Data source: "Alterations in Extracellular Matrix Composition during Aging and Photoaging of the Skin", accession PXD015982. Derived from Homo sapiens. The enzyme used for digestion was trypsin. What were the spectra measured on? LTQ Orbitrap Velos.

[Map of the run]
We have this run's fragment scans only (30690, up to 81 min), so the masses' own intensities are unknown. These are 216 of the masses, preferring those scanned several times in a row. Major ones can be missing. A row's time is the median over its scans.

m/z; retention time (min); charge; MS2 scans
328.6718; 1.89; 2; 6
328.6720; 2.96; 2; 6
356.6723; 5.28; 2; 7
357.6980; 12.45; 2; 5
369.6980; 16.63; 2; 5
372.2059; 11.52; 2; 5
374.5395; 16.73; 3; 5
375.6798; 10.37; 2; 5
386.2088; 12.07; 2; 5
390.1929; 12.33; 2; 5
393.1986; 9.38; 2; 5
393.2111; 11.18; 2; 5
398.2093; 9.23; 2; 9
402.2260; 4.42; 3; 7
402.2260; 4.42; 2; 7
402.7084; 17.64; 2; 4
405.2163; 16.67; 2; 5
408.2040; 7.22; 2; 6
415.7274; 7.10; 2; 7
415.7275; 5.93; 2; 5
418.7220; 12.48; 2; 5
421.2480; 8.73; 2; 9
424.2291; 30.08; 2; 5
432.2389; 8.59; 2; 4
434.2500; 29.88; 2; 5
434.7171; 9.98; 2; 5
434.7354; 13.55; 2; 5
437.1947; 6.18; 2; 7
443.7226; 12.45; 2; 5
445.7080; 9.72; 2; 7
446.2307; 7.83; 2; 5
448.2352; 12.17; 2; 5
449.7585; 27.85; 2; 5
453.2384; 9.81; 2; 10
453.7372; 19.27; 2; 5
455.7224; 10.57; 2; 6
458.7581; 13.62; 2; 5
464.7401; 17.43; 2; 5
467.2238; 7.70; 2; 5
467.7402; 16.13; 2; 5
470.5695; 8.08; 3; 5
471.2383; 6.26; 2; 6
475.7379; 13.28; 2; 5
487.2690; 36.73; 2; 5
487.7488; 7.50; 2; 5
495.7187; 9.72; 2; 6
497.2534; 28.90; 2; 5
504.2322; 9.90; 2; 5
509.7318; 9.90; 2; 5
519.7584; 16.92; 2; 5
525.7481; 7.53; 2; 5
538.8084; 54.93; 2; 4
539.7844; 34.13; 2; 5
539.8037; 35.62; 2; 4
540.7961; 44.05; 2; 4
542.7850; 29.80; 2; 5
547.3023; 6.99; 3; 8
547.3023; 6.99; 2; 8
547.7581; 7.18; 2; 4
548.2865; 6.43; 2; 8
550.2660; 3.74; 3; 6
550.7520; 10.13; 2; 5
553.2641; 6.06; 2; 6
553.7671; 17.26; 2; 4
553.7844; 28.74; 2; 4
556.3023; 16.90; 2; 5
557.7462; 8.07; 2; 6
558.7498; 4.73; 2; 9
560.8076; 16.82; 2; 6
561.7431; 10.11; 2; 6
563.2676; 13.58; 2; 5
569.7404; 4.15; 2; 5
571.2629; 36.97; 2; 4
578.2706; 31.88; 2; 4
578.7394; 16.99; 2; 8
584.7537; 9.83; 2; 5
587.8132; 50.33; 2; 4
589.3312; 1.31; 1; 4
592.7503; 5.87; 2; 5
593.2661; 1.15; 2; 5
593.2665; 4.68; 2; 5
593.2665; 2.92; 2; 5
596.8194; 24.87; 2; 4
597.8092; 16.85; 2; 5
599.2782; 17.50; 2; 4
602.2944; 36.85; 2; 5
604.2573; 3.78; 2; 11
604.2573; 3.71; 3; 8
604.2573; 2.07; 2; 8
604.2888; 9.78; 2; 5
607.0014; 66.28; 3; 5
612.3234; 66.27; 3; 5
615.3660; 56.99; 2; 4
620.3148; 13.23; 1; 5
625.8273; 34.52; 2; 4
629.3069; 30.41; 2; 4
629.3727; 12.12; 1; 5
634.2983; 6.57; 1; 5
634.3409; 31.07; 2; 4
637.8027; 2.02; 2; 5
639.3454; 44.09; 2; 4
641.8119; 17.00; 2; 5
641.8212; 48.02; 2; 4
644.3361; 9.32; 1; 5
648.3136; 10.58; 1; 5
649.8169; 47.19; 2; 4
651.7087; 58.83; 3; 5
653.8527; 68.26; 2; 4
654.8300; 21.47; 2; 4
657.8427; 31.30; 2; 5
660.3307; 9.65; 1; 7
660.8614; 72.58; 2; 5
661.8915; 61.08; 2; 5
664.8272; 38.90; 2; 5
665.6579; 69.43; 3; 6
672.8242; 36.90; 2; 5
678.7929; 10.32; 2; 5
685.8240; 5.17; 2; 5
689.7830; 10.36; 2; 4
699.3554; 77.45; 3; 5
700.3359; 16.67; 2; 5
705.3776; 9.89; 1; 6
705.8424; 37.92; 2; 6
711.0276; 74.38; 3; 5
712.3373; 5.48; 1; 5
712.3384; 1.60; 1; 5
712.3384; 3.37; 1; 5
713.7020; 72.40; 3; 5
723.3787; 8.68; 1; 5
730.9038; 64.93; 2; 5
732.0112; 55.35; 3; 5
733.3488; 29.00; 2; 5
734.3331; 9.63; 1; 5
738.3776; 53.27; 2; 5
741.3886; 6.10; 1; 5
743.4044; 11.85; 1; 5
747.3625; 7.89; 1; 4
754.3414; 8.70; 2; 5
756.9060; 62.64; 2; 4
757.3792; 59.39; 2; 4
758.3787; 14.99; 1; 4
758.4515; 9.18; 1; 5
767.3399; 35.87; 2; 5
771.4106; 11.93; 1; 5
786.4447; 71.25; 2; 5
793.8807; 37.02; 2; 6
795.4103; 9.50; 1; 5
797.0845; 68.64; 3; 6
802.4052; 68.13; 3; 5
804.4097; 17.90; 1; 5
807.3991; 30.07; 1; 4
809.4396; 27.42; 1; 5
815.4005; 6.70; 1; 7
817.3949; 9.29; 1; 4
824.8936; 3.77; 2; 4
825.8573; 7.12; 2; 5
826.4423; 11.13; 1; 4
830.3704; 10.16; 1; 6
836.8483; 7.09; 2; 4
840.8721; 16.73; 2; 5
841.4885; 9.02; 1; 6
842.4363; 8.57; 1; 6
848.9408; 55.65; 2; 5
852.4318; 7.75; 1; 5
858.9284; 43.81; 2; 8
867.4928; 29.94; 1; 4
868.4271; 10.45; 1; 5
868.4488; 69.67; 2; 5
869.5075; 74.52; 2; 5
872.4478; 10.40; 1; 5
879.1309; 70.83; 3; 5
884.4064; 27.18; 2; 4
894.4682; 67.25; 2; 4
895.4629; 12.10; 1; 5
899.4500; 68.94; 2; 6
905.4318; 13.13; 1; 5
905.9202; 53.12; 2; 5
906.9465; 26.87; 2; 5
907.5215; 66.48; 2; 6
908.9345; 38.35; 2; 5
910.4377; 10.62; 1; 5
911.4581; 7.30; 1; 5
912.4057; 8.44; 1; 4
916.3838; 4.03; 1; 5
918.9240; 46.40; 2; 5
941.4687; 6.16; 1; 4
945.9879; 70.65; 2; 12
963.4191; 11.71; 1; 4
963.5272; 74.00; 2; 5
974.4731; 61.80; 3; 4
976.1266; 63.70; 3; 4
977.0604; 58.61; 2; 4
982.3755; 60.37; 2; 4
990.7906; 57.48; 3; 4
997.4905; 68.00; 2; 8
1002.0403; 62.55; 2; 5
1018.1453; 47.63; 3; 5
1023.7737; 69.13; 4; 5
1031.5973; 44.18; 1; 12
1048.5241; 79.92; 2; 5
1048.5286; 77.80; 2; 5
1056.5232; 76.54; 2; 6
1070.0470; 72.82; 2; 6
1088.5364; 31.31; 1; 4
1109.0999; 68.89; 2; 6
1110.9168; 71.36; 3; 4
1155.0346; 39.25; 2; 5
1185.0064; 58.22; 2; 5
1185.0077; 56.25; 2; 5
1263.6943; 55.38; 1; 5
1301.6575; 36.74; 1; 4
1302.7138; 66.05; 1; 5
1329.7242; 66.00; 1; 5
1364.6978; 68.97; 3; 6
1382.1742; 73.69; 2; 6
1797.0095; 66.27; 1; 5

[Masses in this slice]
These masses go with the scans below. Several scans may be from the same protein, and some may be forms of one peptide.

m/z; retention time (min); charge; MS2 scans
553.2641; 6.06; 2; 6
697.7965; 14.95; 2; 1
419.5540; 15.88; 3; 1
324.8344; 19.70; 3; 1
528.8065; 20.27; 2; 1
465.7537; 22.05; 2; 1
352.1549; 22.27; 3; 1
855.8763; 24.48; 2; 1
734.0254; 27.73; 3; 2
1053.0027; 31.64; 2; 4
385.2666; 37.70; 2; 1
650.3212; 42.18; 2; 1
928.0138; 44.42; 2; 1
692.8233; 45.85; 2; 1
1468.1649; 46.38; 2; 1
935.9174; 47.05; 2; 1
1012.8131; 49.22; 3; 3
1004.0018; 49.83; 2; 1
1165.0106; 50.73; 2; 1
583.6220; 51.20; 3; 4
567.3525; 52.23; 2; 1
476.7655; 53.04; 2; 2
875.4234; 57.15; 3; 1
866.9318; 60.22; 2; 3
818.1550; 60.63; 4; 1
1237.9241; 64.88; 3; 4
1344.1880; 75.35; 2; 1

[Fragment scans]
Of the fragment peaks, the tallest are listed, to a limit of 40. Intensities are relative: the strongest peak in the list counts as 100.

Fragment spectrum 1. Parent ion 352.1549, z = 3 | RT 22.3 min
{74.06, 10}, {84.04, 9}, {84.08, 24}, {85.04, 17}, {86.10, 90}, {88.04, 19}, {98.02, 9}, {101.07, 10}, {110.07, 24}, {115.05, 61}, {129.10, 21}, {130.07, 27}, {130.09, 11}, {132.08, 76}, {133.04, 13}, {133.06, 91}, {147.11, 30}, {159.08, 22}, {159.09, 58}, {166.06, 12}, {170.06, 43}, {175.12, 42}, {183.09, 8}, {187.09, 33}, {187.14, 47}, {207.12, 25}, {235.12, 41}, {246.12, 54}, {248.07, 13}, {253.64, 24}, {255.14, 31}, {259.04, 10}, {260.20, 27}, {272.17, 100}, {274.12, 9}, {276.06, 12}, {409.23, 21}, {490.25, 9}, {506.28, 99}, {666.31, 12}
Best hit: SWDC(+57.02)PHPR (secure)
Labelled peaks:
88.04 → imm D
110.07 → imm H
133.04 → imm C(cam)
159.09 → imm W
175.12 → y1+
246.12 → a2+
253.64 → y4++
255.14 → y2-NH3+
272.17 → y2+
274.12 → b2+
409.23 → y3+
506.28 → y4+
666.31 → y5+

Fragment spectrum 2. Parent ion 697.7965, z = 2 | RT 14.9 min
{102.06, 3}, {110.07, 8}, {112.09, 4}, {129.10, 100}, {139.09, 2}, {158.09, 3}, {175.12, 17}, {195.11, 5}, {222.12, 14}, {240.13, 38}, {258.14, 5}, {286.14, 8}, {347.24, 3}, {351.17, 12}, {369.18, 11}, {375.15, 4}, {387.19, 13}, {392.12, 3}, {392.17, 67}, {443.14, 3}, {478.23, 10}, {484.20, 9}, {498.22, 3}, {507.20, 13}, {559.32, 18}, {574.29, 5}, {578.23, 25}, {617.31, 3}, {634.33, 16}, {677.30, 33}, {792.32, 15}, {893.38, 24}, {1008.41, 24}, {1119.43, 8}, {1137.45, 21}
Best hit: EKEDTDVADGC(+57.02)R (secure)
Labelled peaks:
102.06 → a1+
112.09 → imm R-NH3
158.09 → y1-NH3+
175.12 → y1+
240.13 → b2-H2O+
258.14 → b2+
286.14 → internal-DVA
369.18 → b3-H2O+
375.15 → y3-NH3+
387.19 → b3+
392.17 → y3+
484.20 → b4-H2O+
507.20 → y4+
578.23 → y5+
677.30 → y6+
792.32 → y7+
893.38 → y8+
1008.41 → y9+
1119.43 → y10-H2O+
1137.45 → y10+

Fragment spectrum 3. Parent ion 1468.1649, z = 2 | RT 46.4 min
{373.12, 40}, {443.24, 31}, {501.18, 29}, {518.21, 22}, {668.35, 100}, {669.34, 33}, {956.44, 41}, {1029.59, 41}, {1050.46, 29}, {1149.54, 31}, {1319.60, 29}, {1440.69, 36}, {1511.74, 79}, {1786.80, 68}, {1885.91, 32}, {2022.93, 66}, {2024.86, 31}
Best hit: LGEPC(+57.02)DQLHVC(+57.02)DASQGLVC(+57.02)QPGAGPGGR (probable)
Labelled peaks:
373.12 → internal-PC(+57.02)D
443.24 → y5+
501.18 → internal-PC(+57.02)DQ
668.35 → y8+
956.44 → y10+
1050.46 → b9+
1149.54 → b10+
1440.69 → y15+
1511.74 → y16+
1786.80 → y18+
2022.93 → y20+

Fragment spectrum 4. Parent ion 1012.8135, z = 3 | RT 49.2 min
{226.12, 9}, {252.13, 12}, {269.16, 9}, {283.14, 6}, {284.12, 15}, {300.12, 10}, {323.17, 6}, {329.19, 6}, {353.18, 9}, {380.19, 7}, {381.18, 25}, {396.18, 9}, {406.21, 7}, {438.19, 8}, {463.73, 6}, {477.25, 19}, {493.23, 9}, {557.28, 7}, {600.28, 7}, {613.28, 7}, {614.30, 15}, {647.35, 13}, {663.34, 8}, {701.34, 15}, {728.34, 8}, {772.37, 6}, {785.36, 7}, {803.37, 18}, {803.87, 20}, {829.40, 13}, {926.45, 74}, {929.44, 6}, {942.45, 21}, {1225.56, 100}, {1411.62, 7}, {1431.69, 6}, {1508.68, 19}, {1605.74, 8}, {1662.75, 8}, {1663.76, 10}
Best hit: GLP(+15.99)GPPGAPGPQGFQGPPGEP(+15.99)GEPGASGPMGPR (outside chance) / GLPGPPGAP(+15.99)GPQGFQGPPGEP(+15.99)GEPGASGPMGPR (outside chance)
Labelled peaks under the best match:
226.12 → internal-PQ
252.13 → internal-GPP
283.14 → internal-GPQ
284.12 → internal-PGE
300.12 → internal-GEP(+15.99)
323.17 → b4-H2O+
329.19 → y3+
380.19 → internal-PGPQ
381.18 → internal-PPGE
463.73 → y10++
477.25 → internal-PPGAPG
557.28 → y5+
613.28 → y13++
614.30 → y6+
663.34 → b8+
701.34 → y7+
772.37 → y8+
803.37 → y17++
803.87 → y17++ isotope
829.40 → y9+
926.45 → y10+
1225.56 → y13+
1411.62 → y15+
1431.69 → b16+
1508.68 → y16+
1605.74 → y17+
1662.75 → y18+
1663.76 → y18+ isotope

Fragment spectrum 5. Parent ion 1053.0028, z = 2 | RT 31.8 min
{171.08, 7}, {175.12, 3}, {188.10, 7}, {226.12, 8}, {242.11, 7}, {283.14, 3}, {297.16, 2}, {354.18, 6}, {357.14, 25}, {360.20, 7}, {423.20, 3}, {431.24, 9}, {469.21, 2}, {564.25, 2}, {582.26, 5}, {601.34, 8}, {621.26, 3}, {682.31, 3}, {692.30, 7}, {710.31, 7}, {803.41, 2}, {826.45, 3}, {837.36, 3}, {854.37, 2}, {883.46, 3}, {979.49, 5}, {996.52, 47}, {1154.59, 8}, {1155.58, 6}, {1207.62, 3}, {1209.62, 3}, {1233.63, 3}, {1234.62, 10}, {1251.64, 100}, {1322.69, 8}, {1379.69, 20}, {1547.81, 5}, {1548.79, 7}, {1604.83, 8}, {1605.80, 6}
Best hit: GSP(+15.99)GADGPAGAPGTP(+15.99)GPQGIAGQR (uncertain)
Labelled peaks:
171.08 → internal-P(+15.99)G
175.12 → y1+
226.12 → internal-PQ
242.11 → internal-P(+15.99)GA
283.14 → internal-GPQ
297.16 → internal-PAGA
357.14 → internal-P(+15.99)GAD
360.20 → y3+
431.24 → y4+
601.34 → y6+
826.45 → y8+
854.37 → b11+
883.46 → y9+
979.49 → y10-NH3+
996.52 → y10+
1154.59 → y12+
1233.63 → y13-H2O+
1234.62 → y13-NH3+
1251.64 → y13+
1322.69 → y14+
1379.69 → y15+
1547.81 → y17+
1604.83 → y18+

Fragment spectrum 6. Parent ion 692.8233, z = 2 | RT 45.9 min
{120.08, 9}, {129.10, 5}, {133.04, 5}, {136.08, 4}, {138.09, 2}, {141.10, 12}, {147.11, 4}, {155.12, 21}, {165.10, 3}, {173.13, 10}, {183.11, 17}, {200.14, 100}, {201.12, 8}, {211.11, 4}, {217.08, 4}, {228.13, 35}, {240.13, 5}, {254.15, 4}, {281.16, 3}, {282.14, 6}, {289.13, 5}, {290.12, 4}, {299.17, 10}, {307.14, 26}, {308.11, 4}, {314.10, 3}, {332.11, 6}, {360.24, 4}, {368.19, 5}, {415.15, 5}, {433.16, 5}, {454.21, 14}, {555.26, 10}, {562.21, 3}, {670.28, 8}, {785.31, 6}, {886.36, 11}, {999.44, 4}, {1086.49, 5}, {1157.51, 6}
Best hit: NIASITDDTFC(+57.02)K (secure)
Labelled peaks:
120.08 → imm F
129.10 → y1-H2O+
133.04 → imm C(cam)
147.11 → y1+
173.13 → internal-SI-CO
183.11 → internal-SI-H2O
200.14 → a2+
201.12 → internal-SI
211.11 → b2-NH3+
217.08 → internal-TD
228.13 → b2+
281.16 → b3-H2O+
282.14 → b3-NH3+
289.13 → y2-H2O+
290.12 → y2-NH3+
299.17 → b3+
307.14 → y2+
308.11 → internal-FC(+57.02)
314.10 → internal-TDD-H2O
332.11 → internal-TDD
368.19 → b4-H2O+
433.16 → internal-TDDT
454.21 → y3+
555.26 → y4+
670.28 → y5+
785.31 → y6+
886.36 → y7+
999.44 → y8+
1086.49 → y9+
1157.51 → y10+

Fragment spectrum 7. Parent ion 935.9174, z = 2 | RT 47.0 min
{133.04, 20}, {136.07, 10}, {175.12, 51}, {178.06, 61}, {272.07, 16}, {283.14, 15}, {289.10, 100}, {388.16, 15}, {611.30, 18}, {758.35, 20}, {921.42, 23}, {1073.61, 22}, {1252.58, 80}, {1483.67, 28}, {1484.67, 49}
Best hit: C(+57.02)QVSGSPPHYFYWSR (secure)
Labelled peaks:
133.04 → a1+
136.07 → imm Y
175.12 → y1+
272.07 → b2-NH3+
289.10 → b2+
388.16 → b3+
611.30 → y4+
758.35 → y5+
921.42 → y6+
1252.58 → y9+
1483.67 → y12+
1484.67 → y12+ isotope

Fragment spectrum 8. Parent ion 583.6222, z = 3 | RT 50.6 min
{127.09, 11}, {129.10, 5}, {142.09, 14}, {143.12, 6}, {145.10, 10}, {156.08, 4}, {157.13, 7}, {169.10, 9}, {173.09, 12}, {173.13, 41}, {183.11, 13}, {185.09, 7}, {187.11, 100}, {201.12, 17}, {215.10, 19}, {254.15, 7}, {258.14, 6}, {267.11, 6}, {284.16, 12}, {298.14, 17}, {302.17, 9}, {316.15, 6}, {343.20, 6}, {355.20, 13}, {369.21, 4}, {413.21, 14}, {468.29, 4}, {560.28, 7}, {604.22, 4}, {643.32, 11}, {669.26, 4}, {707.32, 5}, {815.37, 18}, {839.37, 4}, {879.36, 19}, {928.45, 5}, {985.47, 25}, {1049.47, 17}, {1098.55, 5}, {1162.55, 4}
Best hit: DVTVTAIGIGDM(+15.99)FHEK (secure)
Labelled peaks:
129.10 → y1-H2O+
145.10 → internal-TA-CO
173.09 → internal-TA
173.13 → internal-VT-CO
183.11 → internal-VT-H2O
187.11 → a2+
201.12 → internal-VT
215.10 → b2+
258.14 → y2-H2O+
267.11 → internal-HE
284.16 → internal-TVT-H2O
298.14 → b3-H2O+
302.17 → internal-TVT
316.15 → b3+
343.20 → internal-TAIG
413.21 → y3+
560.28 → y4+
643.32 → y5-CH4SO+
707.32 → y5+
815.37 → y7-CH4SO+
879.36 → y7+
928.45 → y8-CH4SO+
985.47 → y9-CH4SO+
1049.47 → y9+
1098.55 → y10-CH4SO+
1162.55 → y10+

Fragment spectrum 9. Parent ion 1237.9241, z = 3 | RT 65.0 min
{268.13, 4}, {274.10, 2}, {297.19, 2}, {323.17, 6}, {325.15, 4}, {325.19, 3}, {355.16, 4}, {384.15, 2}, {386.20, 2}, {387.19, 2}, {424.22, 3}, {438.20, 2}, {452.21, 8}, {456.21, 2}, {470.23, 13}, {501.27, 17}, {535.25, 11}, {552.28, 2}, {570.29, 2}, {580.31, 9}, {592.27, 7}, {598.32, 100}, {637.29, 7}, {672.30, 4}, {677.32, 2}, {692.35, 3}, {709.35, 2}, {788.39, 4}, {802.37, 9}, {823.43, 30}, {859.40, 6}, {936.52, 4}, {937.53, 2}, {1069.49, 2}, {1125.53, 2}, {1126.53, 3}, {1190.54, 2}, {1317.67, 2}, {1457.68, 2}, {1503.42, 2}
Best hit: TGDAGPVGPP(+15.99)GP(+15.99)P(+15.99)GP(+15.99)PGPPGPPSAGFDFSFLPQPPQEK (outside chance) / TGDAGPVGPPGP(+15.99)P(+15.99)GP(+15.99)P(+15.99)GPPGPPSAGFDFSFLPQPPQEK (outside chance) / TGDAGPVGPPGP(+15.99)P(+15.99)GP(+15.99)PGPP(+15.99)GPPSAGFDFSFLPQPPQEK (outside chance)
Labelled peaks under the best match:
268.13 → internal-GPP(+15.99)
274.10 → b3+
323.17 → internal-PQP
325.15 → internal-GPP(+15.99)G
325.19 → internal-AGPV
355.16 → internal-PQE
384.15 → b5-H2O+
386.20 → y3-H2O+
387.19 → y3-NH3+
438.20 → internal-P(+15.99)GP(+15.99)PG
452.21 → internal-PPQE
501.27 → y4+
535.25 → internal-P(+15.99)GP(+15.99)PGP
580.31 → y5-H2O+
598.32 → y5+
637.29 → b8-H2O+
677.32 → internal-PQPPQE
709.35 → y6-NH3+
823.43 → y7+
936.52 → y8+

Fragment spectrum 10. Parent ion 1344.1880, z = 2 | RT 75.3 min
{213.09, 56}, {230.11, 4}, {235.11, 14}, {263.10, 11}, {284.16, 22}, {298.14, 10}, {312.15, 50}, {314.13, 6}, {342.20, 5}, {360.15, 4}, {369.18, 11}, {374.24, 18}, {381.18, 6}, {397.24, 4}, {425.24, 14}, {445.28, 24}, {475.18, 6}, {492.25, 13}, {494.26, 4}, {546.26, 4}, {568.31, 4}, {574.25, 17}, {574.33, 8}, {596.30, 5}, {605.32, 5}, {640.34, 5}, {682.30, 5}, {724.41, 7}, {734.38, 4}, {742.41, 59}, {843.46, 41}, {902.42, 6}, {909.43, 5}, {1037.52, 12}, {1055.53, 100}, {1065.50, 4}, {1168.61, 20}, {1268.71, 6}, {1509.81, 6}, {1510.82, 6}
Best hit: DFPDVISGAYIIEVIPDTPAEAGGLK (secure)
Labelled peaks:
213.09 → internal-PD
235.11 → a2+
263.10 → b2+
298.14 → internal-PAE
312.15 → internal-PDV
314.13 → internal-PDT
342.20 → internal-IEV
360.15 → b3+
369.18 → internal-PAEA
374.24 → y4+
425.24 → internal-PDVI
445.28 → y5+
475.18 → b4+
546.26 → a5+
574.25 → b5+
742.41 → y8+
843.46 → y9+
902.42 → b9+
1037.52 → y11-H2O+
1055.53 → y11+
1168.61 → y12+
1509.81 → y15+
1510.82 → y15+ isotope

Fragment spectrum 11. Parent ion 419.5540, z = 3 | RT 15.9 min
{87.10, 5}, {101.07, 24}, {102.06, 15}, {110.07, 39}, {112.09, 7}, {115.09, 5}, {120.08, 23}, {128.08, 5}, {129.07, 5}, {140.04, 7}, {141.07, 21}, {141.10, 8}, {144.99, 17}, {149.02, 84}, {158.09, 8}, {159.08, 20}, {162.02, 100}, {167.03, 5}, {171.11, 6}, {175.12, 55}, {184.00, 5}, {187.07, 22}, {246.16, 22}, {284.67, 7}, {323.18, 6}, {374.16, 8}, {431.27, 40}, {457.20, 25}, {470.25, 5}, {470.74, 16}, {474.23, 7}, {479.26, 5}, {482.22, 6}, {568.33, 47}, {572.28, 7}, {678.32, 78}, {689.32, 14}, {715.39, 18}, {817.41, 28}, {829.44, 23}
Best hit: LGEQNFHK(+57.02)AR (favoured)
Labelled peaks:
101.07 → imm Q
102.06 → imm E
110.07 → imm H
112.09 → imm R-NH3
120.08 → imm F
158.09 → y1-NH3+
171.11 → b2+
175.12 → y1+
246.16 → y2+
284.67 → y4++
431.27 → y3+
470.25 → internal-FHK(+57.02)
470.74 → y7-NH3++
479.26 → y7++
568.33 → y4+
572.28 → y9++
689.32 → b6+
715.39 → y5+
829.44 → y6+

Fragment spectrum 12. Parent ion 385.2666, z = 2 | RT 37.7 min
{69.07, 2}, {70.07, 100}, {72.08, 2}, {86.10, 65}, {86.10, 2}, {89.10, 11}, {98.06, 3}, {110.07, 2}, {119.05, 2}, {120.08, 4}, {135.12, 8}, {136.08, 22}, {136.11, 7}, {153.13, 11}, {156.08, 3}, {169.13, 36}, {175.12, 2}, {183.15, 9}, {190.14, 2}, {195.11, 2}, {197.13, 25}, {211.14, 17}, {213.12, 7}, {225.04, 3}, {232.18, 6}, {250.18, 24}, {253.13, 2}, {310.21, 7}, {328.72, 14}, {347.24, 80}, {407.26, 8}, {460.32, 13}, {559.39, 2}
Best hit: LPVLPPK(+6.02) (secure)
Labelled peaks:
70.07 → imm P
72.08 → imm V
86.10 → imm L/I
135.12 → y1-H2O+
136.11 → y1-NH3+
153.13 → y1+
169.13 → internal-PV-CO
183.15 → a2+
195.11 → internal-PP
197.13 → internal-PV
211.14 → b2+
232.18 → y2-H2O+
250.18 → y2+
310.21 → b3+
328.72 → y6++
347.24 → y3+
407.26 → internal-PVLP
460.32 → y4+
559.39 → y5+

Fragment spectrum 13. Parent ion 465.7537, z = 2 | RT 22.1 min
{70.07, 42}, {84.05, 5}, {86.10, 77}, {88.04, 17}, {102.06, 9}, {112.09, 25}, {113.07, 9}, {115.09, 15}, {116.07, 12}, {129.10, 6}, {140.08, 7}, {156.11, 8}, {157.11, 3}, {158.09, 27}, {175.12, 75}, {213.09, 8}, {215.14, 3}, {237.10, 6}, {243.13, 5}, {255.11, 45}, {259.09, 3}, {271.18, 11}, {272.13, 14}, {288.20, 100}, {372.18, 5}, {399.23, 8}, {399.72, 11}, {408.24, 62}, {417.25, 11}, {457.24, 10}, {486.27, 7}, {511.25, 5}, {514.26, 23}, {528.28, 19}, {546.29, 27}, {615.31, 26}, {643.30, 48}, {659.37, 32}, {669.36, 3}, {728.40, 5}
Best hit: DRIEEIR (uncertain) / DRLEELR (uncertain)
Labelled peaks under the best match:
84.05 → imm E-H2O
86.10 → imm L/I
88.04 → a1+
102.06 → imm E
112.09 → imm R-NH3
157.11 → y1-H2O+
158.09 → y1-NH3+
175.12 → y1+
215.14 → internal-IE-CO
243.13 → internal-IE
255.11 → b2-NH3+
259.09 → internal-EE
271.18 → y2-NH3+
272.13 → b2+
288.20 → y2+
372.18 → internal-IEE
399.23 → y3-H2O+
399.72 → y6-NH3++
408.24 → y6++
417.25 → y3+
457.24 → precursor-NH3++
486.27 → a4+
514.26 → b4+
528.28 → y4-H2O+
546.29 → y4+
615.31 → a5+
643.30 → b5+
659.37 → y5+

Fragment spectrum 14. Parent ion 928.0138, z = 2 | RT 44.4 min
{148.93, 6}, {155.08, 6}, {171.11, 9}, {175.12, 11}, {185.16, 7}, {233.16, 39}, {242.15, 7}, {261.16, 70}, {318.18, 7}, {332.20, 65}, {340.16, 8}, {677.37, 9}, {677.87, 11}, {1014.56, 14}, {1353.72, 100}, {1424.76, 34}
Best hit: LFAVAPNQNLK(+57.02)EQGLR (outside chance)
Labelled peaks:
171.11 → internal-AV
175.12 → y1+
233.16 → a2+
242.15 → internal-AVA
261.16 → b2+
318.18 → internal-FAV
332.20 → b3+
340.16 → internal-PNQ
677.37 → y11++
677.87 → y11++ isotope
1353.72 → y11+
1424.76 → y12+

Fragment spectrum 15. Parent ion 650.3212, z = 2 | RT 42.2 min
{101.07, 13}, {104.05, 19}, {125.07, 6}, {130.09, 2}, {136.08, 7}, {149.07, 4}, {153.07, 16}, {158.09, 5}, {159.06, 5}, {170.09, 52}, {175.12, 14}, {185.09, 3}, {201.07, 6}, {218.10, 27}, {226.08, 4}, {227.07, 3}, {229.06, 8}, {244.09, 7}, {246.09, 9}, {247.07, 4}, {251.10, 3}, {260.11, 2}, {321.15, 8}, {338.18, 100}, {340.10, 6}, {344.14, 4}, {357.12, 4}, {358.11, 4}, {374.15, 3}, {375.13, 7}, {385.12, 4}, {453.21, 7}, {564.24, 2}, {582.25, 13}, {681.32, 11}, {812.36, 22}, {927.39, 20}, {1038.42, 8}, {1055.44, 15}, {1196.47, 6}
Best hit: no reliable match
A peptide near this m/z would explain some peaks: NMQDMVEDYR, charge 2, m/z 650.77; its peaks: y1+ 175.12, b2+ 246.09, y2+ 338.18, b3+ 374.15, y3+ 453.21, y4+ 582.25, y5+ 681.32, y6+ 812.36, y7+ 927.39, y8+ 1055.44

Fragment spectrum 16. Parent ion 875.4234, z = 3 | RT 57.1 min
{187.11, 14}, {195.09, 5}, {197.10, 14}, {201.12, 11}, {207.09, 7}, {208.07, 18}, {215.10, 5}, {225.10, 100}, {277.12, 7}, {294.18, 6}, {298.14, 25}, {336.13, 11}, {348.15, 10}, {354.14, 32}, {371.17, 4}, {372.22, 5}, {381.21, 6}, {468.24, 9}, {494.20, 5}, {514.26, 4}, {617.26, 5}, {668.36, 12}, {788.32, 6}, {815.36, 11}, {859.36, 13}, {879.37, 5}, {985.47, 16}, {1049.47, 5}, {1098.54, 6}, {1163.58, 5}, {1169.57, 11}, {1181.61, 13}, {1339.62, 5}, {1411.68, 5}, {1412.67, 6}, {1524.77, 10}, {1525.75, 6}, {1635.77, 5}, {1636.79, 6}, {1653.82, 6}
Best hit: SHEGTFEAIQLDDERIDSLSSFK (secure)
Labelled peaks:
197.10 → a2+
201.12 → internal-SL
207.09 → b2-H2O+
225.10 → b2+
277.12 → internal-FE
294.18 → y2+
336.13 → b3-H2O+
354.14 → b3+
381.21 → y3+
468.24 → y4+
494.20 → b5-H2O+
514.26 → internal-DERI
668.36 → y6+
788.32 → b7+
859.36 → b8+
1098.54 → y19-H2O++
1181.61 → y10+
1411.68 → y12+
1524.77 → y13+
1635.77 → y14-NH3+
1636.79 → y14-NH3+ isotope

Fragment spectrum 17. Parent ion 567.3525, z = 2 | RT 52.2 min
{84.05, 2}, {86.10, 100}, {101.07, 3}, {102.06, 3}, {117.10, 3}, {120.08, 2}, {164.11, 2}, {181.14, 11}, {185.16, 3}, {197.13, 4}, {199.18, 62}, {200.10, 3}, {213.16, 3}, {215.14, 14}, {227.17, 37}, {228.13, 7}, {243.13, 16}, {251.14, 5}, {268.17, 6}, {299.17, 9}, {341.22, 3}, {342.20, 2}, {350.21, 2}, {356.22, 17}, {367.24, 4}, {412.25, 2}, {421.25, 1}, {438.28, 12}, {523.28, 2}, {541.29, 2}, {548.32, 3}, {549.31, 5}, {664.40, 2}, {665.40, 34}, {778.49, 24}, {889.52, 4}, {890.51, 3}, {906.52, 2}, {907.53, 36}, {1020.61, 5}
Best hit: LLELHTYLK(+4.03) (favoured)
Labelled peaks:
84.05 → imm E-H2O
86.10 → imm L/I
102.06 → imm E
199.18 → a2+
227.17 → b2+
356.22 → b3+
665.40 → y5+
778.49 → y6+
889.52 → y7-H2O+
890.51 → y7-NH3+
907.53 → y7+
1020.61 → y8+

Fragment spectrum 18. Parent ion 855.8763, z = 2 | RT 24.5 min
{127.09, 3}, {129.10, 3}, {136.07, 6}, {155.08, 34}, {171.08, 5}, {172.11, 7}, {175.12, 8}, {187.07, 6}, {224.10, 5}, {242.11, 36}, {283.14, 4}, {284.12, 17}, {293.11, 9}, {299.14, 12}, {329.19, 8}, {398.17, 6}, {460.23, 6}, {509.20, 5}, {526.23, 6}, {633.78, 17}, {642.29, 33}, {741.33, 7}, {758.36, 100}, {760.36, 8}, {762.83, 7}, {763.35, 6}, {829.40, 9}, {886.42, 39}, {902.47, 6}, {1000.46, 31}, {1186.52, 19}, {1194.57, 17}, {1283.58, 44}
Best hit: GEPGSPGENGAPGQM(+15.99)GPR (probable)
Labelled peaks:
127.09 → internal-PG-CO
155.08 → internal-PG
175.12 → y1+
187.07 → b2+
224.10 → internal-PGS-H2O
242.11 → internal-PGS
283.14 → internal-PGQ
284.12 → b3+
299.14 → internal-GSPG
329.19 → y3+
398.17 → internal-PGEN
633.78 → y13-NH3++
642.29 → y13++
741.33 → y7-NH3+
758.36 → y7+
762.83 → y16++
829.40 → y8+
886.42 → y9+
1000.46 → y10+
1186.52 → y12+
1283.58 → y13+

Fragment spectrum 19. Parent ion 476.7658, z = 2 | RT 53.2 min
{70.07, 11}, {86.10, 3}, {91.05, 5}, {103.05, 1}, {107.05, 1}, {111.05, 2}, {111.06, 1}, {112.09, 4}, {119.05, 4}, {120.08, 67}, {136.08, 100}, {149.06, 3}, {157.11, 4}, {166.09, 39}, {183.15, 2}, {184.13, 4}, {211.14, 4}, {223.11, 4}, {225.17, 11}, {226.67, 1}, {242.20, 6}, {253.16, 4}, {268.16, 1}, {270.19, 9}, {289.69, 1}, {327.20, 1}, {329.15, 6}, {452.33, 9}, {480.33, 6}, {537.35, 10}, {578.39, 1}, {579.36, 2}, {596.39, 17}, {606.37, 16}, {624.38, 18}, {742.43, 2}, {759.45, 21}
Best hit: RLPIGSYF (secure)
Labelled peaks:
70.07 → imm P
86.10 → imm L/I
112.09 → imm R-NH3
120.08 → imm F
136.08 → imm Y
166.09 → y1+
183.15 → internal-LP-CO
211.14 → internal-LP
242.20 → a2+
253.16 → b2-NH3+
268.16 → internal-PIG
270.19 → b2+
329.15 → y2+
452.33 → a4+
480.33 → b4+
537.35 → b5+
596.39 → a6+
606.37 → b6-H2O+
624.38 → b6+

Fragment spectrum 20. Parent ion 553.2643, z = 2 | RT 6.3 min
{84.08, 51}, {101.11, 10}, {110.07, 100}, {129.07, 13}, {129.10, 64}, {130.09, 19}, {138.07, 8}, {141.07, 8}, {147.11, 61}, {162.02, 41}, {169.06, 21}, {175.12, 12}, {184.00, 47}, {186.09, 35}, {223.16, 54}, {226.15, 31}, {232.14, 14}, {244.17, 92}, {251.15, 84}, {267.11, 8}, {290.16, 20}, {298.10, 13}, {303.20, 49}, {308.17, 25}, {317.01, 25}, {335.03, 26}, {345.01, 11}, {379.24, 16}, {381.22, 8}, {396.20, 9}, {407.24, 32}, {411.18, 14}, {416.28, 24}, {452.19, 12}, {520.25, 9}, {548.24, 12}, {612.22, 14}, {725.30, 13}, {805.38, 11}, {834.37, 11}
Best hit: GQEHC(+57.02)LHPK (secure)
Labelled peaks:
84.08 → imm K-NH3
101.11 → imm K
110.07 → imm H
129.10 → y1-H2O+
130.09 → y1-NH3+
147.11 → y1+
169.06 → b2-NH3+
186.09 → b2+
226.15 → y2-H2O+
244.17 → y2+
381.22 → y3+
396.20 → y6++
411.18 → internal-HC(+57.02)L
452.19 → b4+
548.24 → internal-HC(+57.02)LH
612.22 → b5+
725.30 → b6+

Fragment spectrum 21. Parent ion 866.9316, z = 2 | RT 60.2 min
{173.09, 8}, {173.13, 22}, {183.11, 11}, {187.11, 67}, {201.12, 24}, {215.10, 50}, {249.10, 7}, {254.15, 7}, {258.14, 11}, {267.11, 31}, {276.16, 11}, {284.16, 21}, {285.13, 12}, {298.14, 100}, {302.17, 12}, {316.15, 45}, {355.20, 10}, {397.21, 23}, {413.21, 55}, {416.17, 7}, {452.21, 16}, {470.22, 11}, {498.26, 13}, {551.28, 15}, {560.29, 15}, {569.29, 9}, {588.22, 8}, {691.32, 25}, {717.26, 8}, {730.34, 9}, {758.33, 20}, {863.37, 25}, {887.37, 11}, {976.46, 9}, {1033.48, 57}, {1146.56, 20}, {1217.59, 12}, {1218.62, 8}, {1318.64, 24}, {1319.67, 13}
Against scan 8, this peptide measures about 16.00 Da lighter. Recurring here: scan 8's b2+, b3+, y3+ and y4+. Moved by the same mass: scan 8's y5+ to 691.32, y7+ to 863.37, y9+ to 1033.48, y10+ to 1146.56.
Best hit: DVTVTAIGIGDMFHEK (secure)
Labelled peaks:
173.09 → internal-TA
173.13 → internal-VT-CO
183.11 → internal-VT-H2O
187.11 → a2+
201.12 → internal-VT
215.10 → b2+
249.10 → internal-HE-H2O
258.14 → y2-H2O+
267.11 → internal-HE
276.16 → y2+
284.16 → internal-TVT-H2O
285.13 → internal-FH
298.14 → b3-H2O+
302.17 → internal-TVT
316.15 → b3+
397.21 → b4-H2O+
413.21 → y3+
416.17 → internal-MFH
498.26 → b5-H2O+
560.29 → y4+
569.29 → b6-H2O+
691.32 → y5+
863.37 → y7+
976.46 → y8+
1033.48 → y9+
1146.56 → y10+
1217.59 → y11+
1318.64 → y12+

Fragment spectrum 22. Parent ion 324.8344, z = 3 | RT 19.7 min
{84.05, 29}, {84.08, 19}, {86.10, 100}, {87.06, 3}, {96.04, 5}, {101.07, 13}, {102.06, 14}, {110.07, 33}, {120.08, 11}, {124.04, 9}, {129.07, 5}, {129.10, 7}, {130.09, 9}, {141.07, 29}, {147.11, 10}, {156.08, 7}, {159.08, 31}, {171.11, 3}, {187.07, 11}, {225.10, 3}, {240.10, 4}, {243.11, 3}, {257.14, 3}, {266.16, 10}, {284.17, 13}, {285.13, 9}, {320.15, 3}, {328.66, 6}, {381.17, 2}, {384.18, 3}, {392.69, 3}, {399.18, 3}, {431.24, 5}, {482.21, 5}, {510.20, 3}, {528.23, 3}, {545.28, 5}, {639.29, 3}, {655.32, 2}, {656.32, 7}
Best hit: LGEQNFHK (secure)
Labelled peaks:
84.05 → imm E-H2O
84.08 → imm K-NH3
86.10 → imm L/I
87.06 → imm N
101.07 → imm Q
102.06 → imm E
110.07 → imm H
120.08 → imm F
129.10 → y1-H2O+
130.09 → y1-NH3+
147.11 → y1+
159.08 → internal-GE-CO
171.11 → b2+
187.07 → internal-GE
243.11 → internal-QN
257.14 → internal-FH-CO
266.16 → y2-H2O+
284.17 → y2+
285.13 → internal-FH
328.66 → y5-NH3++
392.69 → y6-H2O++
399.18 → internal-NFH
431.24 → y3+
545.28 → y4+
656.32 → y5-NH3+

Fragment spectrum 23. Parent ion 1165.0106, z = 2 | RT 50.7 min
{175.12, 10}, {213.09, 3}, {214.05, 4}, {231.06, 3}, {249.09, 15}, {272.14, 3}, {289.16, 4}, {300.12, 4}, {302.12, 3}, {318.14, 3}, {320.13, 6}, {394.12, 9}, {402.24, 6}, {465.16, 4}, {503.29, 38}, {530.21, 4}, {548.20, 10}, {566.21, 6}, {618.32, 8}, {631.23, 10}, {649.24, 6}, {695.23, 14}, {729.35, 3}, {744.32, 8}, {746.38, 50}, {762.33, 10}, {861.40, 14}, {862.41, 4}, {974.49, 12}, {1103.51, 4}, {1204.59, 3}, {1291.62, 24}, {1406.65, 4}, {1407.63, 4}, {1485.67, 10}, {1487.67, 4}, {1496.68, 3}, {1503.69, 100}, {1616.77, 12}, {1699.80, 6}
Best hit: N(+0.98)DYATM(+15.99)LPDSTEIDQDTINR (secure)
Labelled peaks:
175.12 → y1+
213.09 → internal-PD
231.06 → b2+
249.09 → internal-TM(+15.99)
272.14 → y2-NH3+
289.16 → y2+
300.12 → internal-PDS
302.12 → internal-ATM(+15.99)-H2O
320.13 → internal-ATM(+15.99)
394.12 → b3+
402.24 → y3+
465.16 → b4+
503.29 → y4+
530.21 → internal-PDSTE
548.20 → b5-H2O+
566.21 → b5+
618.32 → y5+
649.24 → b6-CH4SO+
695.23 → b6-H2O+
729.35 → y6-NH3+
746.38 → y6+
762.33 → b7-CH4SO+
861.40 → y7+
974.49 → y8+
1204.59 → y10+
1291.62 → y11+
1406.65 → y12+
1485.67 → y13-H2O+
1503.69 → y13+
1616.77 → y14+

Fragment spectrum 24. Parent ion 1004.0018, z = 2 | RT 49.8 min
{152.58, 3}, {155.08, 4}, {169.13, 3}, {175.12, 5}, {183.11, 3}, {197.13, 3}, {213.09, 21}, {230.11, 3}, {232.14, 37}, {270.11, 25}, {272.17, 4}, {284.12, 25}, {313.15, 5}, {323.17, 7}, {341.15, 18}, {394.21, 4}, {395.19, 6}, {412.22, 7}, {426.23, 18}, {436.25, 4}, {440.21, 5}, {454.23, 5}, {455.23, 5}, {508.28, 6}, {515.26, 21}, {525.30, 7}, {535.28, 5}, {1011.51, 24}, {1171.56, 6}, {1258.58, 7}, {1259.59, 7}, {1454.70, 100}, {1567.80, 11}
Best hit: VGPDALPVSC(+57.02)PALNTPADGR (probable)
Labelled peaks:
155.08 → internal-GP
169.13 → internal-PV-CO
175.12 → y1+
197.13 → internal-PV
213.09 → internal-PD
232.14 → y2+
270.11 → internal-GPD
284.12 → internal-PDA
313.15 → internal-NTP
341.15 → internal-GPDA
412.22 → a5+
426.23 → internal-LNTP
440.21 → b5+
515.26 → y5+
535.28 → b6-H2O+
1011.51 → y10+
1171.56 → y11+
1258.58 → y12+
1259.59 → y12+ isotope
1454.70 → y14+
1567.80 → y15+

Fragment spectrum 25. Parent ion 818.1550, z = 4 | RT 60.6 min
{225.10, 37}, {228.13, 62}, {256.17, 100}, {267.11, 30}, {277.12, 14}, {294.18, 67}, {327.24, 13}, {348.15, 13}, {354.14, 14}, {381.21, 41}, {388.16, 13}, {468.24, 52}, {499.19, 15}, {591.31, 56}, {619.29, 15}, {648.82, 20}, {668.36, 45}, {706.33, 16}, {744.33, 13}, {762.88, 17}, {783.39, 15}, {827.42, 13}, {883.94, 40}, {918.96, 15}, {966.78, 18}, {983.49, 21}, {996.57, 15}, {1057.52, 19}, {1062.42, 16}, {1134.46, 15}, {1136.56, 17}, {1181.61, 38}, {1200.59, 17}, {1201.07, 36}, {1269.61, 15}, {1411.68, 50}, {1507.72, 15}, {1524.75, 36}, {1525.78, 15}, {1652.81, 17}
Relative to scan 16, the neutral mass is about 645.34 Da heavier. Shared peaks include that scan's y2+, y3+, y4+, y6+, y10+, y12+ and y13+.
Best hit: VGVVQYSHEGTFEAIQLDDERIDSLSSFK (secure)
Labelled peaks:
225.10 → internal-SH
228.13 → internal-VQ
256.17 → b3+
267.11 → internal-HE
277.12 → internal-FE
294.18 → y2+
348.15 → internal-FEA
354.14 → internal-SHE
381.21 → y3+
468.24 → y4+
591.31 → y10++
648.82 → y11++
668.36 → y6+
706.33 → y12++
762.88 → y13++
783.39 → y7+
918.96 → y16++
983.49 → y17++
1057.52 → y28+++
1181.61 → y10+
1200.59 → y21++
1411.68 → y12+
1507.72 → y26++
1524.75 → y13+
1652.81 → y14+

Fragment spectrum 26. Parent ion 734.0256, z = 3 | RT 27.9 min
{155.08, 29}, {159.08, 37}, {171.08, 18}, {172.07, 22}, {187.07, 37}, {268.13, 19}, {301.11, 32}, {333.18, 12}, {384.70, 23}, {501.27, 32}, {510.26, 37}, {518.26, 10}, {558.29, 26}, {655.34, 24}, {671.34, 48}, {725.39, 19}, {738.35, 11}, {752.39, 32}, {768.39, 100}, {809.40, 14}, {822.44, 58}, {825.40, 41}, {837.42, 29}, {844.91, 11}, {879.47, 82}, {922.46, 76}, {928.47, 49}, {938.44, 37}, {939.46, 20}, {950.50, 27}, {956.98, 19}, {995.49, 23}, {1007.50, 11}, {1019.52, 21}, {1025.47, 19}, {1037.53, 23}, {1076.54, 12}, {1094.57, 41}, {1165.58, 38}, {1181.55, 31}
Best hit: GETGPAGRP(+15.99)GEVGPPGPP(+15.99)GPAGEK (uncertain) / GETGPAGRP(+15.99)GEVGPP(+15.99)GPPGPAGEK (outside chance) / GETGPAGRP(+15.99)GEVGPPGP(+15.99)PGPAGEK (outside chance)
Labelled peaks under the best match:
155.08 → internal-GP
159.08 → a2+
171.08 → internal-P(+15.99)G
187.07 → b2+
268.13 → internal-GPP(+15.99)
333.18 → y3+
384.70 → y8++
501.27 → y5+
510.26 → y11++
558.29 → y6+
671.34 → y7+
768.39 → y8+
825.40 → y9+
922.46 → y10+
928.47 → y20++
956.98 → y21++
1007.50 → y22++
1019.52 → y11+
1025.47 → b11+
1076.54 → y12+
1181.55 → b13+

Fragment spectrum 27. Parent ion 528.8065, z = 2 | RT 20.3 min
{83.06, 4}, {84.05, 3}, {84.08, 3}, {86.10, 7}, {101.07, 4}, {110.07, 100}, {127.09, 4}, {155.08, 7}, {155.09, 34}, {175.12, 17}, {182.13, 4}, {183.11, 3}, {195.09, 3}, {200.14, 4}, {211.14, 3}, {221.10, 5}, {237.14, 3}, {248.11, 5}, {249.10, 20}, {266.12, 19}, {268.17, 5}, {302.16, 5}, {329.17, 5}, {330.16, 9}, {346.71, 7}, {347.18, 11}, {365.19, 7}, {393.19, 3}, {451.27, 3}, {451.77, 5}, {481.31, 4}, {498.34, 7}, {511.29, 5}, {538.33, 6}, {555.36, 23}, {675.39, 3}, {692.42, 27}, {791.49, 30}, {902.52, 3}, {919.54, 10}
Best hit: HQVHGPLLR (secure)
Labelled peaks:
84.05 → imm Q-NH3
86.10 → imm L/I
101.07 → imm Q
110.07 → imm H
127.09 → internal-GP-CO
155.08 → internal-GP
175.12 → y1+
195.09 → internal-HG
211.14 → internal-PL
237.14 → internal-VH
248.11 → b2-H2O+
249.10 → b2-NH3+
266.12 → b2+
268.17 → internal-GPL
346.71 → y6++
347.18 → b3-H2O+
365.19 → b3+
451.77 → y8-NH3++
481.31 → y4-NH3+
498.34 → y4+
538.33 → y5-NH3+
555.36 → y5+
675.39 → y6-NH3+
692.42 → y6+
791.49 → y7+
902.52 → y8-NH3+
919.54 → y8+

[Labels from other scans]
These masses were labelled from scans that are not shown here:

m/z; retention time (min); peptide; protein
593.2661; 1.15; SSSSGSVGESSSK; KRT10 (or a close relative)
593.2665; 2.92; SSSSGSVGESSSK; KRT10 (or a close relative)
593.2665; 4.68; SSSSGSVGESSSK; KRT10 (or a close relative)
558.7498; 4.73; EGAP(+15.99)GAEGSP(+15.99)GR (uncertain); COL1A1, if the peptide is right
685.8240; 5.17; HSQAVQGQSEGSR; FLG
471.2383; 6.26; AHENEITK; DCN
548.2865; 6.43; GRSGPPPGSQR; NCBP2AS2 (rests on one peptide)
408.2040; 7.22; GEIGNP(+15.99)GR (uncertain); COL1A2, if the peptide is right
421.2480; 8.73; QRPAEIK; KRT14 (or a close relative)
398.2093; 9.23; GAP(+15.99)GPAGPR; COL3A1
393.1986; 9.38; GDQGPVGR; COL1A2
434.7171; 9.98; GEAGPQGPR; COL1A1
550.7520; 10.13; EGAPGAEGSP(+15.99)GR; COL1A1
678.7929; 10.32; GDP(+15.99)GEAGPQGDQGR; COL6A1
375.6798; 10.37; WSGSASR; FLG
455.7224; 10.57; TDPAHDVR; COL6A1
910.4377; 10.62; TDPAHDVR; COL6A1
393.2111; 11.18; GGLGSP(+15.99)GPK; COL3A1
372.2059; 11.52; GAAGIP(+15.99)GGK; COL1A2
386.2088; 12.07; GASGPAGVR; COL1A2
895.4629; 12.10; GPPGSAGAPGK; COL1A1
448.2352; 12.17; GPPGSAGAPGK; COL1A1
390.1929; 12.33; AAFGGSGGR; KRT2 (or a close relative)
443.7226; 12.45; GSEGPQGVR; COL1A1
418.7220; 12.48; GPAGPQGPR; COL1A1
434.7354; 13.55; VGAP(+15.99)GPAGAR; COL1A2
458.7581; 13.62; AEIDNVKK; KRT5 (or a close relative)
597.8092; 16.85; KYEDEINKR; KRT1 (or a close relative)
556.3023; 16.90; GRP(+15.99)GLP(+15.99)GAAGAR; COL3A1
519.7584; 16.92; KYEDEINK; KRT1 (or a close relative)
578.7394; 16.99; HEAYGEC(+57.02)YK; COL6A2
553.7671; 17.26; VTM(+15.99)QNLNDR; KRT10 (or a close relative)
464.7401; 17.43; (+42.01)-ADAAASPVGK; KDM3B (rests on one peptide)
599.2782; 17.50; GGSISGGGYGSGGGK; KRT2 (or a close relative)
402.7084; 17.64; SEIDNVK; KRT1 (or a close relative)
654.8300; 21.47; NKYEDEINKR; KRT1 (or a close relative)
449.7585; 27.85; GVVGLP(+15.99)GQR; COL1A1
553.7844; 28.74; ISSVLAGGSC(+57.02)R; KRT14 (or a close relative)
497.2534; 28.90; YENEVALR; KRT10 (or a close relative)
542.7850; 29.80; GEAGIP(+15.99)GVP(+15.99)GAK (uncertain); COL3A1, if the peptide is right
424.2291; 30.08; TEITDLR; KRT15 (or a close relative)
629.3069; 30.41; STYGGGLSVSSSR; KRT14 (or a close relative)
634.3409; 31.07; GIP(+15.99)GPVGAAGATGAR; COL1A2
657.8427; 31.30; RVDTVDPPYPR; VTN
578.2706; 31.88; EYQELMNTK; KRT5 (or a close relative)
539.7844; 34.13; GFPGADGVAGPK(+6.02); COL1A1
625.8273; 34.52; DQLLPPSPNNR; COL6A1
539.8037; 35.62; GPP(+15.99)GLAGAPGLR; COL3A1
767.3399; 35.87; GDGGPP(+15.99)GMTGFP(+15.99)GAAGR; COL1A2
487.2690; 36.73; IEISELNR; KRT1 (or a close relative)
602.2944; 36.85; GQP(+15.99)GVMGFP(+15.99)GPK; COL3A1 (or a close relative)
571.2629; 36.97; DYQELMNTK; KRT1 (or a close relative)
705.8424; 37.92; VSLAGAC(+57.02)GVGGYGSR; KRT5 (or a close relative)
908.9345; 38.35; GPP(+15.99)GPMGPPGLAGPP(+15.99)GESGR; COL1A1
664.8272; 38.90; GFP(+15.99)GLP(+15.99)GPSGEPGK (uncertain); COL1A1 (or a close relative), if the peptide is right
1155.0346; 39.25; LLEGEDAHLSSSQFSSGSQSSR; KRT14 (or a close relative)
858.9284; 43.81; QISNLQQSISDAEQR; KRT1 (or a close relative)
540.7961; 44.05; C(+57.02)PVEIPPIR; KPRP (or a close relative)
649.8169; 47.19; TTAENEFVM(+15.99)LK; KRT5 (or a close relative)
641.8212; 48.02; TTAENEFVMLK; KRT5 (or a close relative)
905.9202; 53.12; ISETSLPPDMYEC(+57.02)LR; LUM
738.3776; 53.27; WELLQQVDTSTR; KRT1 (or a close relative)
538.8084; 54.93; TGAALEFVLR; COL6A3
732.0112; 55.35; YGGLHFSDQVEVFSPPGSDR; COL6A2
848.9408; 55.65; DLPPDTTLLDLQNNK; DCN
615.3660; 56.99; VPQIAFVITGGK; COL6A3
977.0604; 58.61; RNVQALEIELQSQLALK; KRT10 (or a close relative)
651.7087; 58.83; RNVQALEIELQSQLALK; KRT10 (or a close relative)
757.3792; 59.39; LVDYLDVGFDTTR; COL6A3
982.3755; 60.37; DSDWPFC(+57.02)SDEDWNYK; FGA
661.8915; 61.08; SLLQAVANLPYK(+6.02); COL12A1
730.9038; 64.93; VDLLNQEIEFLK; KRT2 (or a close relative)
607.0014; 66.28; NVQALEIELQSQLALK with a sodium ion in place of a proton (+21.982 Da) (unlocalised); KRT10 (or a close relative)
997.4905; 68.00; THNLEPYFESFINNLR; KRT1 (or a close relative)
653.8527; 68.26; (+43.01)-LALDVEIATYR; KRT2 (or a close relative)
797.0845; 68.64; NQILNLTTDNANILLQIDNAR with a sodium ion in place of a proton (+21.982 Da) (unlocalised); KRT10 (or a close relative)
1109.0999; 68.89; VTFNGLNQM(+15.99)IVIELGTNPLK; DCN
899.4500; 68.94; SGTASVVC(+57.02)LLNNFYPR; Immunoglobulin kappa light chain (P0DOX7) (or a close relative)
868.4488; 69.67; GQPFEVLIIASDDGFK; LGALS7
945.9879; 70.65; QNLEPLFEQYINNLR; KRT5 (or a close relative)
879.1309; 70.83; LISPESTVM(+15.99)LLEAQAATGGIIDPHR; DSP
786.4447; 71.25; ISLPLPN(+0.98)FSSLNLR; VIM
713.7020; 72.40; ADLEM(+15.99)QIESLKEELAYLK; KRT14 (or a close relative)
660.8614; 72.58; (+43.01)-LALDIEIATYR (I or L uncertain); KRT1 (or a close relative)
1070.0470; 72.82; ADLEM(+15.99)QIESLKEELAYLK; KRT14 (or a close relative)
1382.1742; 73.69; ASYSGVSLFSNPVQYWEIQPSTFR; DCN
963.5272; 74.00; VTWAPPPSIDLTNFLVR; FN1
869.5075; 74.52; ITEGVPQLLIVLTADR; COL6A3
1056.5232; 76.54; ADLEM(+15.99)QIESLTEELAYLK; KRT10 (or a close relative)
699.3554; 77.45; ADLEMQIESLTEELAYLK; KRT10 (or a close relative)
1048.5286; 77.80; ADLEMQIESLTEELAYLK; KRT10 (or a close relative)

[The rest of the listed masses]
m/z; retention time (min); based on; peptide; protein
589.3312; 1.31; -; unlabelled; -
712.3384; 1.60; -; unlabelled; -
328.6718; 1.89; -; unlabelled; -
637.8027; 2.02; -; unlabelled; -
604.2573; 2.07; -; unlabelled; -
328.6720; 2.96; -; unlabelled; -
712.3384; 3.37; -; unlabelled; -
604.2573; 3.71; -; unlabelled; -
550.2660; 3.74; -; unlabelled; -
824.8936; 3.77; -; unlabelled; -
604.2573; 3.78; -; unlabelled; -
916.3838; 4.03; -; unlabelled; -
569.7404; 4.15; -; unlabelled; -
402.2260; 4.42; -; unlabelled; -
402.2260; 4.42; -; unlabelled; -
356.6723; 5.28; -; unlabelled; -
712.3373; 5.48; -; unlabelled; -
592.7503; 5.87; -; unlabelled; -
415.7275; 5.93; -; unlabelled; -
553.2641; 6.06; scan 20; GQEHC(+57.02)LHPK; CXCL14
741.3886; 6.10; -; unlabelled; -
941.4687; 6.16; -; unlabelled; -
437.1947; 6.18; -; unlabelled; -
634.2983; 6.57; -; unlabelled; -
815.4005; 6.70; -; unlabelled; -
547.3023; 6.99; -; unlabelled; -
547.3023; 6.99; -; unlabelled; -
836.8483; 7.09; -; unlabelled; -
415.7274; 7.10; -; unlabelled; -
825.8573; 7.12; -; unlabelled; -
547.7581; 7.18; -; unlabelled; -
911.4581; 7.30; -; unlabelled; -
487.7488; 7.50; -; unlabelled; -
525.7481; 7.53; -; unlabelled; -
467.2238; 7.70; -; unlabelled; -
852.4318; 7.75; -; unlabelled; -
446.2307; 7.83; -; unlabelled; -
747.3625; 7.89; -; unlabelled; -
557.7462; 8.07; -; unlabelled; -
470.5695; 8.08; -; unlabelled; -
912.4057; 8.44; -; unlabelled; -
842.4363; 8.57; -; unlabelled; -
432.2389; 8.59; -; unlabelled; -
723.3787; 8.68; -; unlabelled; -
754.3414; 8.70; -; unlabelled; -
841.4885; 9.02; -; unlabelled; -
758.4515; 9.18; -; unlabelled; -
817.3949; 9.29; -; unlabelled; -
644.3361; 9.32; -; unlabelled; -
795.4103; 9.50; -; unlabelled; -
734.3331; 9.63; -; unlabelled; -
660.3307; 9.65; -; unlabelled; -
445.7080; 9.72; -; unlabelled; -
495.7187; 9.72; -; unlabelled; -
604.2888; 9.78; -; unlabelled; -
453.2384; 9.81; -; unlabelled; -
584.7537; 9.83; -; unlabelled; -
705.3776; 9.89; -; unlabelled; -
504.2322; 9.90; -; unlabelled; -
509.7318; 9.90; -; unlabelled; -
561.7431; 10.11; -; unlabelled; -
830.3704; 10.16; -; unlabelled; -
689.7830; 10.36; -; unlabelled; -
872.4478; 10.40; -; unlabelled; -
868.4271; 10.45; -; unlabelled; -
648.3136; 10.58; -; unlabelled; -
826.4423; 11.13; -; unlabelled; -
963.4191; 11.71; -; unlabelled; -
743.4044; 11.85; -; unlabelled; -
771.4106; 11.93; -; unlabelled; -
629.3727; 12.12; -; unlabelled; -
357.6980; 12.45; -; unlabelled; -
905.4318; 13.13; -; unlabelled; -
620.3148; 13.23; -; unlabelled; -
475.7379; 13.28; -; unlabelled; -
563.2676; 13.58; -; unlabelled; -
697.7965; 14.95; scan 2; EKEDTDVADGC(+57.02)R; AHNAK2
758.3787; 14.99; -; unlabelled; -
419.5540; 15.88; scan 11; LGEQNFHK(+57.02)AR (uncertain); COL6A2, if the peptide is right
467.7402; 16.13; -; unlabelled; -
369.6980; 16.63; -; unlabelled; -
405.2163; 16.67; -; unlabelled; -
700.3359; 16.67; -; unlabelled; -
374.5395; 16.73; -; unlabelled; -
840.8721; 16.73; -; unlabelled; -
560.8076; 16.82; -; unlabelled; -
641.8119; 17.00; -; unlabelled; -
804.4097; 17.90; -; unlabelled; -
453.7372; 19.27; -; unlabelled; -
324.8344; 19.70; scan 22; LGEQNFHK; COL6A2
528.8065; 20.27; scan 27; HQVHGPLLR; HSPG2
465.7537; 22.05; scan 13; DRIEEIR (I or L uncertain); OGN (or a close relative)
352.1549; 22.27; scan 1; SWDC(+57.02)PHPR; CCN5
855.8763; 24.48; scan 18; GEPGSPGENGAPGQM(+15.99)GPR; COL1A1
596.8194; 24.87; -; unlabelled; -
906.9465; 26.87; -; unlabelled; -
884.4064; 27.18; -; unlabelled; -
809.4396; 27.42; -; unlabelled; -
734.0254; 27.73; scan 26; GETGPAGRP(+15.99)GEVGPPGPP(+15.99)GPAGEK (uncertain); COL1A1, if the peptide is right
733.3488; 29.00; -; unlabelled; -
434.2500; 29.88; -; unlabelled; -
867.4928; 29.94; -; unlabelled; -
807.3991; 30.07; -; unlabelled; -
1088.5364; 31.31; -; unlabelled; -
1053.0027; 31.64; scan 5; GSP(+15.99)GADGPAGAPGTP(+15.99)GPQGIAGQR (uncertain); COL1A1, if the peptide is right
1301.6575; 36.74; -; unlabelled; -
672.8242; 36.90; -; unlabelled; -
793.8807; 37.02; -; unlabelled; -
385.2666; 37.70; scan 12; LPVLPPK(+6.02); OGN
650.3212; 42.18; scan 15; unlabelled; -
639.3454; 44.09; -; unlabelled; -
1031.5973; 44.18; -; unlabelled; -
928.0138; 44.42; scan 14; LFAVAPNQNLK(+57.02)EQGLR (only a guess); COL6A2, if the peptide is right
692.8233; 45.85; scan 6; NIASITDDTFC(+57.02)K; OGN
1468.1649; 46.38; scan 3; LGEPC(+57.02)DQLHVC(+57.02)DASQGLVC(+57.02)QPGAGPGGR; CCN5
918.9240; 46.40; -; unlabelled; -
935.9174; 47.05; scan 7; C(+57.02)QVSGSPPHYFYWSR; HSPG2
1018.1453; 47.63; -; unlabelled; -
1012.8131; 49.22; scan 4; GLP(+15.99)GPPGAPGPQGFQGPPGEP(+15.99)GEPGASGPMGPR (only a guess); COL1A1, if the peptide is right
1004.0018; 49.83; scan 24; VGPDALPVSC(+57.02)PALNTPADGR; FBLN7
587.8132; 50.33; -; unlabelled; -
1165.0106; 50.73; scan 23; N(+0.98)DYATM(+15.99)LPDSTEIDQDTINR; COL6A2
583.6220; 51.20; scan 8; DVTVTAIGIGDM(+15.99)FHEK; COL6A2
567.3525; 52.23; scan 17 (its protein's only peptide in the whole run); LLELHTYLK(+4.03) (uncertain); DNAH2, if the peptide is right (rests on one peptide)
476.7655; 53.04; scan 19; RLPIGSYF; OGN
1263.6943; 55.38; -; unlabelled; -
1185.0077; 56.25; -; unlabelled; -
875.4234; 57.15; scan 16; SHEGTFEAIQLDDERIDSLSSFK; COL6A2
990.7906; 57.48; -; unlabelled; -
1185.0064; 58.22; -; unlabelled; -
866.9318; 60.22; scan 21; DVTVTAIGIGDMFHEK; COL6A2
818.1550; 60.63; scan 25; VGVVQYSHEGTFEAIQLDDERIDSLSSFK; COL6A2
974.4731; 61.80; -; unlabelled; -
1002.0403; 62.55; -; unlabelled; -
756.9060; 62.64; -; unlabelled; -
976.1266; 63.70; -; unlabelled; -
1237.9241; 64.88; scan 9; TGDAGPVGPP(+15.99)GP(+15.99)P(+15.99)GP(+15.99)PGPPGPPSAGFDFSFLPQPPQEK (only a guess); COL1A1, if the peptide is right
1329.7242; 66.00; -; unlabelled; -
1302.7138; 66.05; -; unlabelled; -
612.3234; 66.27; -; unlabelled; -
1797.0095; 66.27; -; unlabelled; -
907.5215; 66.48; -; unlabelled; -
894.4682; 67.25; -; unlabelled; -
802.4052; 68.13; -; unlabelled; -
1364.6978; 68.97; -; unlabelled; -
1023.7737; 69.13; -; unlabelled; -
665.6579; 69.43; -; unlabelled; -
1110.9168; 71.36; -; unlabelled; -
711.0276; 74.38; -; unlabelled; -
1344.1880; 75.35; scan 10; DFPDVISGAYIIEVIPDTPAEAGGLK; HTRA1
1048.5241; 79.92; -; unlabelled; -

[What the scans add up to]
- Scans 1 and 3: 2 peptides of CCN family member 5 (CCN5, O76076). These scans cover residues 60-87 and 142-149 of its 250 residues.
- Scans 6, 12, 13 and 19: 4 peptides of Mimecan (OGN, P20774). These scans cover residues 182-188, 245-256, 265-271 and 291-298 of its 298 residues. 1 of the peptides could also come from a close relative.
- Scans 7 and 27: 2 peptides of Basement membrane-specific heparan sulfate proteoglycan core protein (HSPG2, P98160). These scans cover residues 1698-1712 and 2871-2879 of its 4391 residues.
- Scans 8, 16, 21, 22, 23 and 25: 5 peptides of Collagen alpha-2(VI) chain (COL6A2, P12110). These scans cover residues 214-233, 660-688, 751-766 and 844-851 of its 1019 residues. Scans 11 and 14 may belong here too.